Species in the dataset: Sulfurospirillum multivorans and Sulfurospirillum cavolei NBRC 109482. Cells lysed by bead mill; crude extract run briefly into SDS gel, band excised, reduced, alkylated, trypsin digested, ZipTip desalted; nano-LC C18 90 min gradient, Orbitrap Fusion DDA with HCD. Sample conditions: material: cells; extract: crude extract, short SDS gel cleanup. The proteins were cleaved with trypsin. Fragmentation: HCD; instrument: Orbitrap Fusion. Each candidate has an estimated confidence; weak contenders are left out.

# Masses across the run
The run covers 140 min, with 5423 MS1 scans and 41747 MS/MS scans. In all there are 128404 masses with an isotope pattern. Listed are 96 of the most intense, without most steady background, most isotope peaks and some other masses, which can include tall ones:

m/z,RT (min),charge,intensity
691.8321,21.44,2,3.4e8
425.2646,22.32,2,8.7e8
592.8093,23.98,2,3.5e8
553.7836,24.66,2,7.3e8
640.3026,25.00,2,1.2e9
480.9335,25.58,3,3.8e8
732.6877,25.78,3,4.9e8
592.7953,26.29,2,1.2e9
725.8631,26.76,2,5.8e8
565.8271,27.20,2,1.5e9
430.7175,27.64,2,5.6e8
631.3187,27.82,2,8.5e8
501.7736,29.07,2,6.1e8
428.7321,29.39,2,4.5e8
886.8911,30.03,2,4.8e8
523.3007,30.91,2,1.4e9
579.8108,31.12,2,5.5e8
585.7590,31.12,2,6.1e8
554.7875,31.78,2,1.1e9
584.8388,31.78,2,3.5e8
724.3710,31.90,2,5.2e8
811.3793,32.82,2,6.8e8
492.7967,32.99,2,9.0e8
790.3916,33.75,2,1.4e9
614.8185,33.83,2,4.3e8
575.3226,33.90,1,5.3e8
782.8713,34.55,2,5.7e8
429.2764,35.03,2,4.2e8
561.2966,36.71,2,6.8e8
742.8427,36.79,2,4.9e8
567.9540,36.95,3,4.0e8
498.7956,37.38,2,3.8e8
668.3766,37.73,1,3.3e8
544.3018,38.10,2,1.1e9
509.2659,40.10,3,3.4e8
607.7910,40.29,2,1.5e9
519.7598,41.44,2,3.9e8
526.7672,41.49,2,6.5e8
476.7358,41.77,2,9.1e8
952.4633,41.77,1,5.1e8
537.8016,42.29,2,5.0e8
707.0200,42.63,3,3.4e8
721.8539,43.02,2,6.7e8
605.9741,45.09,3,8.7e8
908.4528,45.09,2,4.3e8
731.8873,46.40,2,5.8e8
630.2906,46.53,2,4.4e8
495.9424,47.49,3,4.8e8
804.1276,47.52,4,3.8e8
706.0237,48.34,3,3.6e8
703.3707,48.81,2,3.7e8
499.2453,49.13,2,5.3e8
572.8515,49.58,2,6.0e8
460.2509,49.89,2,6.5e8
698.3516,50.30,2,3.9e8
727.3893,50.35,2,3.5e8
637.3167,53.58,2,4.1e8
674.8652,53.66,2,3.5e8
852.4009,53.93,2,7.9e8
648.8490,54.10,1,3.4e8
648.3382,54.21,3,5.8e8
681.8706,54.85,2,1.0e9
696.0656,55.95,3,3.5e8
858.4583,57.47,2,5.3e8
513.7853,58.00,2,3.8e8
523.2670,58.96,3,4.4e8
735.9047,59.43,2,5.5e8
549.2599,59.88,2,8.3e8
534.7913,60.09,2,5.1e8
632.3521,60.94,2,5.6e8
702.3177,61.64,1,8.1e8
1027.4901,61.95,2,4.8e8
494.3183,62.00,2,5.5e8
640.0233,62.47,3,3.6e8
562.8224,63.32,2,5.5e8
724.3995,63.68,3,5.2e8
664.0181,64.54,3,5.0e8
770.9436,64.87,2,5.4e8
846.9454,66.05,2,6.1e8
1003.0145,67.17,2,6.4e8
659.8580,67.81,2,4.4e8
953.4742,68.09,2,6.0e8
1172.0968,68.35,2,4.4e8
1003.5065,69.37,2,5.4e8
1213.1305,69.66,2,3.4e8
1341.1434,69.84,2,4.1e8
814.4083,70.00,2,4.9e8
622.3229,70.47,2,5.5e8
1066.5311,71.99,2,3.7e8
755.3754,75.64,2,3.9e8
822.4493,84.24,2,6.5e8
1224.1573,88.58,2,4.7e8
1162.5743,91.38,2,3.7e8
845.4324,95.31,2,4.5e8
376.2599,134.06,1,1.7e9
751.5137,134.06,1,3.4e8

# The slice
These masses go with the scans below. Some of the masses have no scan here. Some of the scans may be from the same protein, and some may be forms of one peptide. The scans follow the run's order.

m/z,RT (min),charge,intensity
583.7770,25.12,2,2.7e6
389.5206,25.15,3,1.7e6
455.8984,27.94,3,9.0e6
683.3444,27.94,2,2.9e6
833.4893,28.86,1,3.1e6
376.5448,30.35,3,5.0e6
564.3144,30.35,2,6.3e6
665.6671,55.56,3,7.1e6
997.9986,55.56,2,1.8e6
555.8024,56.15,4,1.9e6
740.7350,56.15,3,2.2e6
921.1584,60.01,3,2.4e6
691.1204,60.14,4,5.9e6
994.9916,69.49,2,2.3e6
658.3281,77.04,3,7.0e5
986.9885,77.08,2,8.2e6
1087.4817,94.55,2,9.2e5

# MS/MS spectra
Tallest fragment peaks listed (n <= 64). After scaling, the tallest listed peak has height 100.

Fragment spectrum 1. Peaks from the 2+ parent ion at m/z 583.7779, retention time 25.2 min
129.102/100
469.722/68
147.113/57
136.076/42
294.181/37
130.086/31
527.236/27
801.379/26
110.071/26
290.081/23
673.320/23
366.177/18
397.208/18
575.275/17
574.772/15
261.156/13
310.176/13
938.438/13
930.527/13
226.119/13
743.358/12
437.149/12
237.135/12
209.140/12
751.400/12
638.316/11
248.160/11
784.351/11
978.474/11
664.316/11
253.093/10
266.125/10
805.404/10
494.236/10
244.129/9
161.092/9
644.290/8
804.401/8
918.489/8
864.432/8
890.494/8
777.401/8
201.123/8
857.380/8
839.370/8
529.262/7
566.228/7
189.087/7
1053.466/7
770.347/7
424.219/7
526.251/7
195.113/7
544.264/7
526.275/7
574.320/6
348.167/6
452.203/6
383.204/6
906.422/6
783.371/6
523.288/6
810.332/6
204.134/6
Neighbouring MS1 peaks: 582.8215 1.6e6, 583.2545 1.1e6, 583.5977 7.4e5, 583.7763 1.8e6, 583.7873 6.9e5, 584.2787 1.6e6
Fragment assignments:
147.113,y1
310.176,y2
397.208,y3
526.251,y4
673.320,y5
801.379,y6
938.438,y7
469.722,y7^2+
1053.466,y8
527.236,y8^2+
366.177,b3
494.236,b4
770.347,b6
857.380,b7
129.102,y1-18
130.086,y1-17
783.371,y6-18
784.351,y6-17
348.167,b3-18
839.370,b7-18
201.123,a2
574.772,p-18^2+
253.093,int. DH
266.125,int. HQ
110.071,imm(H)
136.076,imm(Y)
575.275,p-18^2+ isotope
Assignment: LDHQFESYK
How sure: 0.99
Also possible: none found

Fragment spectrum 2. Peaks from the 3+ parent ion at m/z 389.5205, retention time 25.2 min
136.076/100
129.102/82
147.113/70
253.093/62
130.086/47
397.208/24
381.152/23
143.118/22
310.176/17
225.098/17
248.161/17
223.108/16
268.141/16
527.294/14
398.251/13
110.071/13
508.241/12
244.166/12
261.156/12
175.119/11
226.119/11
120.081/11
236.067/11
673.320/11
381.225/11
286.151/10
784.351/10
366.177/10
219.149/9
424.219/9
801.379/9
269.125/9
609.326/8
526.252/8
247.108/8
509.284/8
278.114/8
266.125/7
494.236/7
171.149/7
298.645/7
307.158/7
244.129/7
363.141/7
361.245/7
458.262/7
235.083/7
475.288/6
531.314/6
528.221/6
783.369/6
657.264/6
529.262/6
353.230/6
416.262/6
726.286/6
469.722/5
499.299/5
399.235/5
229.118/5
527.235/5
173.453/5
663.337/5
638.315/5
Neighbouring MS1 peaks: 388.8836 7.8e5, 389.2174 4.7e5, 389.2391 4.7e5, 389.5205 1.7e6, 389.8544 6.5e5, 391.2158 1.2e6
Same neutral mass as scan 1, at another charge and at about the same time. Shared peaks include that scan's y1, y2, y3, y4, y5, y6, y7^2+ and y8^2+.
Fragment assignments:
147.113,y1
310.176,y2
397.208,y3
526.252,y4
673.320,y5
801.379,y6
469.722,y7^2+
527.235,y8^2+
229.118,b2
366.177,b3
494.236,b4
129.102,y1-18
130.086,y1-17
508.241,y4-18
783.369,y6-18
784.351,y6-17
225.098,int. DH-28
253.093,int. DH
266.125,int. HQ
381.152,int. DHQ
528.221,int. DHQF
110.071,imm(H)
120.081,imm(F)
136.076,imm(Y)
Assignment: LDHQFESYK
How sure: 0.99
Also possible: none found

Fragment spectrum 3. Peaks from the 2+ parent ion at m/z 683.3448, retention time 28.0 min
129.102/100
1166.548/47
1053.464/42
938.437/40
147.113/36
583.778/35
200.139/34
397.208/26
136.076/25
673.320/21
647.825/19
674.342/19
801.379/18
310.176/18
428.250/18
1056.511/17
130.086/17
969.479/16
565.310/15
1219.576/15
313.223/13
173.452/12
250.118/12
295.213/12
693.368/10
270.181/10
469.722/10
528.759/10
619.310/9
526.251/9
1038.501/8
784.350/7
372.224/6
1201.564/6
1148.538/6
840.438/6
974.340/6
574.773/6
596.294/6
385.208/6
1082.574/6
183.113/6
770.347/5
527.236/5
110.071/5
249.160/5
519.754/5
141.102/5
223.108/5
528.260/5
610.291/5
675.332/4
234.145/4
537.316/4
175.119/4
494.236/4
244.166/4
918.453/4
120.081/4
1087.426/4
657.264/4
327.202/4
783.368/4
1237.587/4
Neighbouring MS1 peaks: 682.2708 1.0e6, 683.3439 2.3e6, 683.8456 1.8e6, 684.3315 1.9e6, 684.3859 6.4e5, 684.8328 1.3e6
Against scan 1, the neutral mass is about 199.13 Da heavier. Recurring here: scan 1's y3, y4, y5, y6, y7, y7^2+, y8 and y8^2+. Moved by the same mass: scan 1's b3 to 565.310 (b5 here), b4 to 693.368 (b6 here), b6 to 969.479 (b8 here), b7 to 1056.511 (b9 here).
Fragment assignments:
147.113,y1
310.176,y2
397.208,y3
526.251,y4
673.320,y5
801.379,y6
938.437,y7
469.722,y7^2+
1053.464,y8
527.236,y8^2+
1166.548,y9
583.778,y9^2+
647.825,y10^2+
200.139,b2
313.223,b3
428.250,b4
565.310,b5
693.368,b6
840.438,b7
969.479,b8
1056.511,b9
528.759,b9^2+
1219.576,b10
610.291,b10^2+
129.102,y1-18
130.086,y1-17
783.368,y6-18
784.350,y6-17
1148.538,y9-18
574.773,y9-18^2+
183.113,b2-17
295.213,b3-18
1038.501,b9-18
519.754,b9-18^2+
1201.564,b10-18
537.316,a5
674.342,p-18^2+
494.236,int. LDHQ
110.071,imm(H)
120.081,imm(F)
136.076,imm(Y)
Assignment: AKLDHQFESYK
How sure: 0.99
Also possible: none found

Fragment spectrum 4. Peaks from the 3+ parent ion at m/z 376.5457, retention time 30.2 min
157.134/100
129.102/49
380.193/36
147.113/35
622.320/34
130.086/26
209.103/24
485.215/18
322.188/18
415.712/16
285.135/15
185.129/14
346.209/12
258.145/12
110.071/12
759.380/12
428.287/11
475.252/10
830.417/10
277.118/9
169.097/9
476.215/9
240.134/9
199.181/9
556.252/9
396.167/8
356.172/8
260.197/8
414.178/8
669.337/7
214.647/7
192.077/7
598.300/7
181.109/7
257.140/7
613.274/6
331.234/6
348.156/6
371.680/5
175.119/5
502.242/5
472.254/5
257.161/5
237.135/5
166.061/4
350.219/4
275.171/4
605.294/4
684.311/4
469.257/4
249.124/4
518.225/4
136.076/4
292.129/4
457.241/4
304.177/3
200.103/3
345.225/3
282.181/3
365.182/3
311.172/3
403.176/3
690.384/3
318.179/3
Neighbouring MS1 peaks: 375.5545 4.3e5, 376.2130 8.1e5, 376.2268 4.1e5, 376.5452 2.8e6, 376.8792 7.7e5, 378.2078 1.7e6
Fragment assignments:
147.113,y1
275.171,y2
346.209,y3
475.252,y4
622.320,y5
759.380,y6
380.193,y6^2+
830.417,y7
415.712,y7^2+
472.254,y8^2+
185.129,b2
129.102,y1-18
130.086,y1-17
257.161,y2-18
258.145,y2-17
457.241,y4-18
605.294,y5-17
371.680,y6-17^2+
157.134,a2
181.109,int. AH-28
200.103,int. AQ
209.103,int. AH
249.124,int. FE-28
257.140,int. HF-28
277.118,int. FE
285.135,int. HF
322.188,int. IAH
348.156,int. FEA
356.172,int. AHF
396.167,int. HFE-18
414.178,int. HFE
469.257,int. IAHF
476.215,int. FEAQ
485.215,int. AHFE
110.071,imm(H)
Assignment: AIIAHFEAQK
How sure: 0.99
Also possible: none found

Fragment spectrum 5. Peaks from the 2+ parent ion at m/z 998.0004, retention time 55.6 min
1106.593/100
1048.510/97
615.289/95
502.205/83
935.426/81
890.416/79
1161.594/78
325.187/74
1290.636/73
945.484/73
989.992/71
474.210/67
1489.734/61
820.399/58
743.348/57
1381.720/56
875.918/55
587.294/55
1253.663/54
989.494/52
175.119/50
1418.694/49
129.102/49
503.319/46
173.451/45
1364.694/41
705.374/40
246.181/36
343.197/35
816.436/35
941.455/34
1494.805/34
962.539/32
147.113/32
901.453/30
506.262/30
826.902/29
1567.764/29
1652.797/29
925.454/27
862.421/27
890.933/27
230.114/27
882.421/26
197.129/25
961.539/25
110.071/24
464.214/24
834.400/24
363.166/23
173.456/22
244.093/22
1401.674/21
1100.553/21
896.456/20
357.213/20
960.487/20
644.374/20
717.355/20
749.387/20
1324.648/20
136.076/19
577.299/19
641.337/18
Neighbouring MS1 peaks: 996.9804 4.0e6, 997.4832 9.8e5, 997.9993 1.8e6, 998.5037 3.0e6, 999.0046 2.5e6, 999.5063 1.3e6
Fragment assignments:
175.119,y1
705.374,y5
820.399,y6
935.426,y7
1048.510,y8
1161.594,y9
1418.694,y11
1489.734,y12
1652.797,y13
826.902,y13^2+
890.933,y14^2+
941.455,y15^2+
343.197,b3
506.262,b4
577.299,b5
834.400,b7
1401.674,y11-17
882.421,y14-17^2+
197.129,b2-18
325.187,b3-18
363.166,int. QYA
464.214,int. TQYA
136.076,imm(Y)
Assignment: ITQYAQELLDDC(cam)EKLR
How sure: 0.99
Also possible: none found

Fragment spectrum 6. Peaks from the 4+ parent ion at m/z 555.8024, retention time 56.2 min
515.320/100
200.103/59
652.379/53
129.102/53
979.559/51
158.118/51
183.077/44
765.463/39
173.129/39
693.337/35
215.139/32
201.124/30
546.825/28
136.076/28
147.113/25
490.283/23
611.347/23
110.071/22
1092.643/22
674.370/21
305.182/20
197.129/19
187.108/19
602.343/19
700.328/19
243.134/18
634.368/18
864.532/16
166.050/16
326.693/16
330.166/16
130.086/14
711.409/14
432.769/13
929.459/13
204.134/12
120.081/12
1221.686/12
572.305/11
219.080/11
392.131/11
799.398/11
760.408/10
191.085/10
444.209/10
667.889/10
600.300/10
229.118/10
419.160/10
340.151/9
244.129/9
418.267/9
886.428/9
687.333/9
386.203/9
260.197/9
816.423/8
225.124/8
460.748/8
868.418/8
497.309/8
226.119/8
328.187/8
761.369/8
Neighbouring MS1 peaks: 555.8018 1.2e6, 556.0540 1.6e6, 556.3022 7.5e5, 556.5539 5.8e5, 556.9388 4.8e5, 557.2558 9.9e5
Fragment assignments:
147.113,y1
204.134,y2
305.182,y3
418.267,y4
515.320,y5
652.379,y6
326.693,y6^2+
765.463,y7
864.532,y8
432.769,y8^2+
979.559,y9
490.283,y9^2+
1092.643,y10
546.825,y10^2+
1221.686,y11
611.347,y11^2+
667.889,y12^2+
711.409,y13^2+
674.370,y19^3+
200.103,b2
700.328,b7
799.398,b8
886.428,b9
129.102,y1-18
130.086,y1-17
187.108,y2-17
201.124,y4-17^2+
497.309,y5-18
634.368,y6-18
602.343,y11-18^2+
183.077,b2-17
868.418,b9-18
197.129,int. LT-18
215.139,int. LT
225.124,int. LE-18
229.118,int. ID
243.134,int. LE
244.129,int. DK
328.187,int. IDV
330.166,int. SLE
444.209,int. ADKE
110.071,imm(H)
Assignment: AQADKEGVSLEIDVIHPLTGK
How sure: 0.99
Also possible: none found

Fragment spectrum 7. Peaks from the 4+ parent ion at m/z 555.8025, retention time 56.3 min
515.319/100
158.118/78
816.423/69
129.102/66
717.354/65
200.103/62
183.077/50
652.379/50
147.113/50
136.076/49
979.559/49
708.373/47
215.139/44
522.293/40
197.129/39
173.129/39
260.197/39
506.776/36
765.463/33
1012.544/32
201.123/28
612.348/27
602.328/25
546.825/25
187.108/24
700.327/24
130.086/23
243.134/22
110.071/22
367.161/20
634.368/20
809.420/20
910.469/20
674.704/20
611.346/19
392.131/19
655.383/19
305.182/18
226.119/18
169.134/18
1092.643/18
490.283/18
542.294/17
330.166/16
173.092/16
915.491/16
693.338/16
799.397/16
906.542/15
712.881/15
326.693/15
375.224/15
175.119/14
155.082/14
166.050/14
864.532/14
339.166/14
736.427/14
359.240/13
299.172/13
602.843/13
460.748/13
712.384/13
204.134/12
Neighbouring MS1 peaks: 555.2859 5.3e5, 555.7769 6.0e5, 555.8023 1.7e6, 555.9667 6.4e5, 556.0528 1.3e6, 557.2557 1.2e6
The same precursor as scan 6 and at about the same time. The peaks in common include that scan's y6^2+, y7, y8, y9, y9^2+, y10, y10^2+ and y11^2+.
Fragment assignments:
147.113,y1
204.134,y2
305.182,y3
515.319,y5
652.379,y6
326.693,y6^2+
765.463,y7
864.532,y8
979.559,y9
490.283,y9^2+
1092.643,y10
546.825,y10^2+
611.346,y11^2+
612.348,y17^3+
200.103,b2
700.327,b7
799.397,b8
129.102,y1-18
130.086,y1-17
187.108,y2-17
201.123,y4-17^2+
634.368,y6-18
183.077,b2-17
197.129,int. LT-18
215.139,int. LT
243.134,int. LE
330.166,int. SLE
110.071,imm(H)
Assignment: AQADKEGVSLEIDVIHPLTGK
How sure: 0.99
Also possible: none found
Probable co-eluting peptide: GSVQAVLPVVDNEAIR [z=3] - y1 175.119, y3 359.240, b6 542.294, y5 602.328, b7 655.383, y6 717.354, y7 816.423, y8 915.491, y9 1012.544

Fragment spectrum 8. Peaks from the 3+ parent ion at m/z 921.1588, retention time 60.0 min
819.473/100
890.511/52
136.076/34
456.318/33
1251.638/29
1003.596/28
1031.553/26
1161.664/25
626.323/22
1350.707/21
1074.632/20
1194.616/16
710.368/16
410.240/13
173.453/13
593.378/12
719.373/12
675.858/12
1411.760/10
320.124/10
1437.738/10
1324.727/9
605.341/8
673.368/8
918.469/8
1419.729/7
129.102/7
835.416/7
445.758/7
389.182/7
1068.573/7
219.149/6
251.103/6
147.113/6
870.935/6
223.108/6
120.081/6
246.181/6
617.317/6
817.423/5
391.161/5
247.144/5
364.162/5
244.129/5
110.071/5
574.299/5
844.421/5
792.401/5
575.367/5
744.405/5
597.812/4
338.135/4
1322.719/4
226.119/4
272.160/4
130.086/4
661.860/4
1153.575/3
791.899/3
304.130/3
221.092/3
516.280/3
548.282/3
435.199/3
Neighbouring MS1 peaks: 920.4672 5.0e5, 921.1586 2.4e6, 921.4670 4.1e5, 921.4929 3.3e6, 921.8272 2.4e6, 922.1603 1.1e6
Fragment assignments:
147.113,y1
246.181,y2
456.318,y4
593.378,y5
819.473,y7
410.240,y7^2+
890.511,y8
445.758,y8^2+
1003.596,y9
1074.632,y10
1161.664,y11
1324.727,y12
1411.760,y13
247.144,b2
605.341,b5
817.423,b7
918.469,b8
1031.553,b9
516.280,b9^2+
1194.616,b10
597.812,b10^2+
1251.638,b11
626.323,b11^2+
1350.707,b12
675.858,b12^2+
1437.738,b13
719.373,b13^2+
844.421,b15^2+
1153.575,b21^2+
129.102,y1-18
130.086,y1-17
617.317,b11-18^2+
1419.729,b13-18
710.368,b13-18^2+
791.899,b14-18^2+
835.416,b15-18^2+
870.935,b16-18^2+
219.149,a2
1322.719,a12
221.092,int. YG
223.108,int. SY-28
226.119,int. GVS-18
244.129,int. GVS
251.103,int. SY
272.160,int. SAL
320.124,int. SYS-18
338.135,int. SYS
364.162,int. PEH
435.199,int. APEH
574.299,int. PEHPI
673.368,int. PEHPIV
110.071,imm(H)
120.081,imm(F)
136.076,imm(Y)
792.401,b14-18^2+ isotope
Assignment: VFTTRPDTIYGVSYSALAPEHPIVK
How sure: 0.99
Also possible: none found

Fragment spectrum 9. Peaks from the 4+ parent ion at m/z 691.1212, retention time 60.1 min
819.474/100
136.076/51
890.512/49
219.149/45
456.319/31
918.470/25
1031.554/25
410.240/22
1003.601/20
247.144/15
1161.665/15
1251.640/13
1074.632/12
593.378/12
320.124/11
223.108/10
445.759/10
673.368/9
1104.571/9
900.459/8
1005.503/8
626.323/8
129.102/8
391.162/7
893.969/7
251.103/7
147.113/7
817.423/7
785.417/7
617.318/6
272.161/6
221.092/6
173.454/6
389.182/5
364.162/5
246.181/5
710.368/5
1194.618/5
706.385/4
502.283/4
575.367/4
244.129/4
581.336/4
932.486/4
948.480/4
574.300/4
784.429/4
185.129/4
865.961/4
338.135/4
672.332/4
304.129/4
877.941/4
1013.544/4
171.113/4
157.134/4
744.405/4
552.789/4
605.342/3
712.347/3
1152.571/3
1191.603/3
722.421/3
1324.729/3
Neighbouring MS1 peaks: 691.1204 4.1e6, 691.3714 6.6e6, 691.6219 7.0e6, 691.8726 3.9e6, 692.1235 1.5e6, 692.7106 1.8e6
The same neutral mass as scan 8, at another charge and at about the same time. The peaks in common include scan 8's y7, y7^2+, y8, y8^2+, y9, y10, y11 and y12.
Fragment assignments:
147.113,y1
246.181,y2
456.319,y4
593.378,y5
722.421,y6
819.474,y7
410.240,y7^2+
890.512,y8
445.759,y8^2+
1003.601,y9
1074.632,y10
1161.665,y11
581.336,y11^2+
1324.729,y12
706.385,y13^2+
784.429,y15^2+
865.961,y16^2+
247.144,b2
605.342,b5
817.423,b7
918.470,b8
1031.554,b9
1194.618,b10
1251.640,b11
626.323,b11^2+
129.102,y1-18
900.459,b8-18
1013.544,b9-18
617.318,b11-18^2+
710.368,b13-18^2+
219.149,a2
157.134,int. AL-28
185.129,int. AL
221.092,int. YG
223.108,int. SY-28
244.129,int. GVS
251.103,int. SY
272.161,int. SAL
320.124,int. SYS-18
338.135,int. SYS
364.162,int. PEH
574.300,int. PEHPI
673.368,int. PEHPIV
136.076,imm(Y)
Assignment: VFTTRPDTIYGVSYSALAPEHPIVK
How sure: 0.99
Also possible: none found

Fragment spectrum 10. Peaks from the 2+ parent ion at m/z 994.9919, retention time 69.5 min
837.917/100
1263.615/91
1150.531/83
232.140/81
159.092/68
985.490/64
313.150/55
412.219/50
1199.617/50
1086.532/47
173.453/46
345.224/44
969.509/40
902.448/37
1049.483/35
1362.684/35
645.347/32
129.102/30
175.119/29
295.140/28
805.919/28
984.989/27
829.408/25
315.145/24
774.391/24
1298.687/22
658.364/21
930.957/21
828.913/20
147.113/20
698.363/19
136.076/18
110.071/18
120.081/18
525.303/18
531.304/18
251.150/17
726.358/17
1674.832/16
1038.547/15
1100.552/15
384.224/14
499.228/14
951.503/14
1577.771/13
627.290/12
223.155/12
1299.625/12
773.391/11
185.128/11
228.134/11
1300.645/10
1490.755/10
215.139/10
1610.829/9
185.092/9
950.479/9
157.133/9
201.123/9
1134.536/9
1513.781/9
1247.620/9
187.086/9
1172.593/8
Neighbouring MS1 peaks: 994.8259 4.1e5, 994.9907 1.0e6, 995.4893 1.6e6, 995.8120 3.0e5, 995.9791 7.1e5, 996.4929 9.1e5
Fragment assignments:
175.119,y1
232.140,y2
345.224,y3
531.304,y4
645.347,y5
774.391,y6
902.448,y7
1049.483,y8
1150.531,y9
1263.615,y10
1362.684,y11
1490.755,y12
1577.771,y13
1674.832,y14
837.917,y14^2+
930.957,y15^2+
315.145,b3
499.228,b5
627.290,b6
726.358,b7
985.490,y8-64
1086.532,y9-64
1199.617,y10-64
1298.687,y11-64
1513.781,y13-64
1610.829,y14-64
805.919,y14-64^2+
828.913,y14-18^2+
829.408,y14-17^2+
698.363,a7
185.092,int. PS
215.139,int. LT
228.134,int. QV
295.140,int. PSQ-18
313.150,int. PSQ
412.219,int. PSQV
525.303,int. PSQVL
159.092,imm(W)
Assignment: AGWPSQVLTM(ox)QENWIGR
How sure: 0.99
Also possible: none found

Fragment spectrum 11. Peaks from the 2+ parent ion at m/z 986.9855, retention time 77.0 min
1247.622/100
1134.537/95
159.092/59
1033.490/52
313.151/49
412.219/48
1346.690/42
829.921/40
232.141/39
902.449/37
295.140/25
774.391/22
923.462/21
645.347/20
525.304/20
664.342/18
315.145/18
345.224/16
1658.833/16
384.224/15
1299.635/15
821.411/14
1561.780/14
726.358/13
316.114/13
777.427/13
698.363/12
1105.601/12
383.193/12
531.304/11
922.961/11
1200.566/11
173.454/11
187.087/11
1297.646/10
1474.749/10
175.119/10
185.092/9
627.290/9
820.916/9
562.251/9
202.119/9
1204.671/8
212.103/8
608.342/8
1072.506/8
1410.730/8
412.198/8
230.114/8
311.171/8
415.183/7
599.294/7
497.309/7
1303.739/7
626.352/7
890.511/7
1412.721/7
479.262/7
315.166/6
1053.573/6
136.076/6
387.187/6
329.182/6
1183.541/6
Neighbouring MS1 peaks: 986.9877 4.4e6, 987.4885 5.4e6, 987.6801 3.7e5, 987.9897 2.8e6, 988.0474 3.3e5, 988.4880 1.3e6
Relative to scan 10, this peptide measures about 16.01 Da lighter. Shared peaks include that scan's b7, y1, y2, y3, y4, y5, y6 and y7. Moved by the same mass: scan 10's y8 to 1033.490, y9 to 1134.537, y10 to 1247.622, y11 to 1346.690, y12 to 1474.749.
Fragment assignments:
175.119,y1
232.141,y2
345.224,y3
531.304,y4
645.347,y5
774.391,y6
902.449,y7
1033.490,y8
1134.537,y9
1247.622,y10
1346.690,y11
1474.749,y12
1561.780,y13
1658.833,y14
829.921,y14^2+
922.961,y15^2+
315.145,b3
412.198,b4
627.290,b6
726.358,b7
820.916,y14-18^2+
821.411,y14-17^2+
923.462,b9-17
599.294,a6
698.363,a7
185.092,int. PS
295.140,int. PSQ-18
313.151,int. PSQ
315.166,int. SQV
412.219,int. PSQV
525.304,int. PSQVL
626.352,int. PSQVLT
159.092,imm(W)
Assignment: AGWPSQVLTMQENWIGR
How sure: 0.99
Also possible: none found

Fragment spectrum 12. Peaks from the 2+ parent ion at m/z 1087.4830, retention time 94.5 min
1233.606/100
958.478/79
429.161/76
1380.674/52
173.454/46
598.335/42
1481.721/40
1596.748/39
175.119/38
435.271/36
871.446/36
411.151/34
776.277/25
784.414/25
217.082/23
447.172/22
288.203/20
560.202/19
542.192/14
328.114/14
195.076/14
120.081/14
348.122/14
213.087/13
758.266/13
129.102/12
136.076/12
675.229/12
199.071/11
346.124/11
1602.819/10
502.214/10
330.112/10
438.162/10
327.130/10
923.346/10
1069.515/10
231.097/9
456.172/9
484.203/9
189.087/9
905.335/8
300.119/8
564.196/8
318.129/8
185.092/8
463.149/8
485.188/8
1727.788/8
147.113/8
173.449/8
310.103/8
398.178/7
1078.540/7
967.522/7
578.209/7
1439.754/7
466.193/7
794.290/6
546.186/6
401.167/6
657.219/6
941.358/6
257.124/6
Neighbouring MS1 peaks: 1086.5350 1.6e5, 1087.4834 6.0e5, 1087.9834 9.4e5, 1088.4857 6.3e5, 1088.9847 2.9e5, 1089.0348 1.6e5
Fragment assignments:
175.119,y1
288.203,y2
435.271,y3
598.335,y4
784.414,y5
871.446,y6
958.478,y7
1233.606,y9
1380.674,y10
1481.721,y11
1596.748,y12
1727.788,y13
231.097,b2
346.124,b3
447.172,b4
578.209,b5
794.290,b7
941.358,b8
1069.515,y8-17
213.087,b2-18
328.114,b3-18
429.161,b4-18
560.202,b5-18
675.229,b6-18
776.277,b7-18
923.346,b8-18
318.129,a3
189.087,int. TD-28
199.071,int. TD-18
217.082,int. TD
330.112,int. DTM-18
348.122,int. DTM
463.149,int. DTMD
120.081,imm(F)
136.076,imm(Y)
Assignment: ETDTMDTFFQSSWYFLR
How sure: 0.99
Also possible: none found

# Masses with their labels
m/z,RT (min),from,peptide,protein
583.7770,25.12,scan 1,LDHQFESYK,leuS
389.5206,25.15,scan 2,LDHQFESYK,leuS
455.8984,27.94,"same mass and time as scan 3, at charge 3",AKLDHQFESYK,leuS
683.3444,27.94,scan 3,AKLDHQFESYK,leuS
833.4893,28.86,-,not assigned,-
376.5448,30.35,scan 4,AIIAHFEAQK,leuS
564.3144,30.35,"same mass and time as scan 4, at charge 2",AIIAHFEAQK,leuS
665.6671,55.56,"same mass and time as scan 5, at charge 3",ITQYAQELLDDC(cam)EKLR,leuS
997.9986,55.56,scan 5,ITQYAQELLDDC(cam)EKLR,leuS
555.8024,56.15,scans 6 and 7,AQADKEGVSLEIDVIHPLTGK,leuS
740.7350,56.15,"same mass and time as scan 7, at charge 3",AQADKEGVSLEIDVIHPLTGK,leuS
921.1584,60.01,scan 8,VFTTRPDTIYGVSYSALAPEHPIVK,leuS
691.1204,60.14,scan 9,VFTTRPDTIYGVSYSALAPEHPIVK,leuS
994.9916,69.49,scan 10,AGWPSQVLTM(ox)QENWIGR,leuS
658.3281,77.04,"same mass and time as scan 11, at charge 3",AGWPSQVLTMQENWIGR,leuS
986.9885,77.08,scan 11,AGWPSQVLTMQENWIGR,leuS
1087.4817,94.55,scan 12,ETDTMDTFFQSSWYFLR,leuS

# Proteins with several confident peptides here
- Scans 1, 2, 3, 4, 5, 6, 7, 8, 9, 10, 11 and 12: 8 peptides of Leucine--tRNA ligase (leuS, A0AA86E033). These scans cover residues 193-225, 241-276, 304-324, 403-412 and 493-509 of its 815 residues.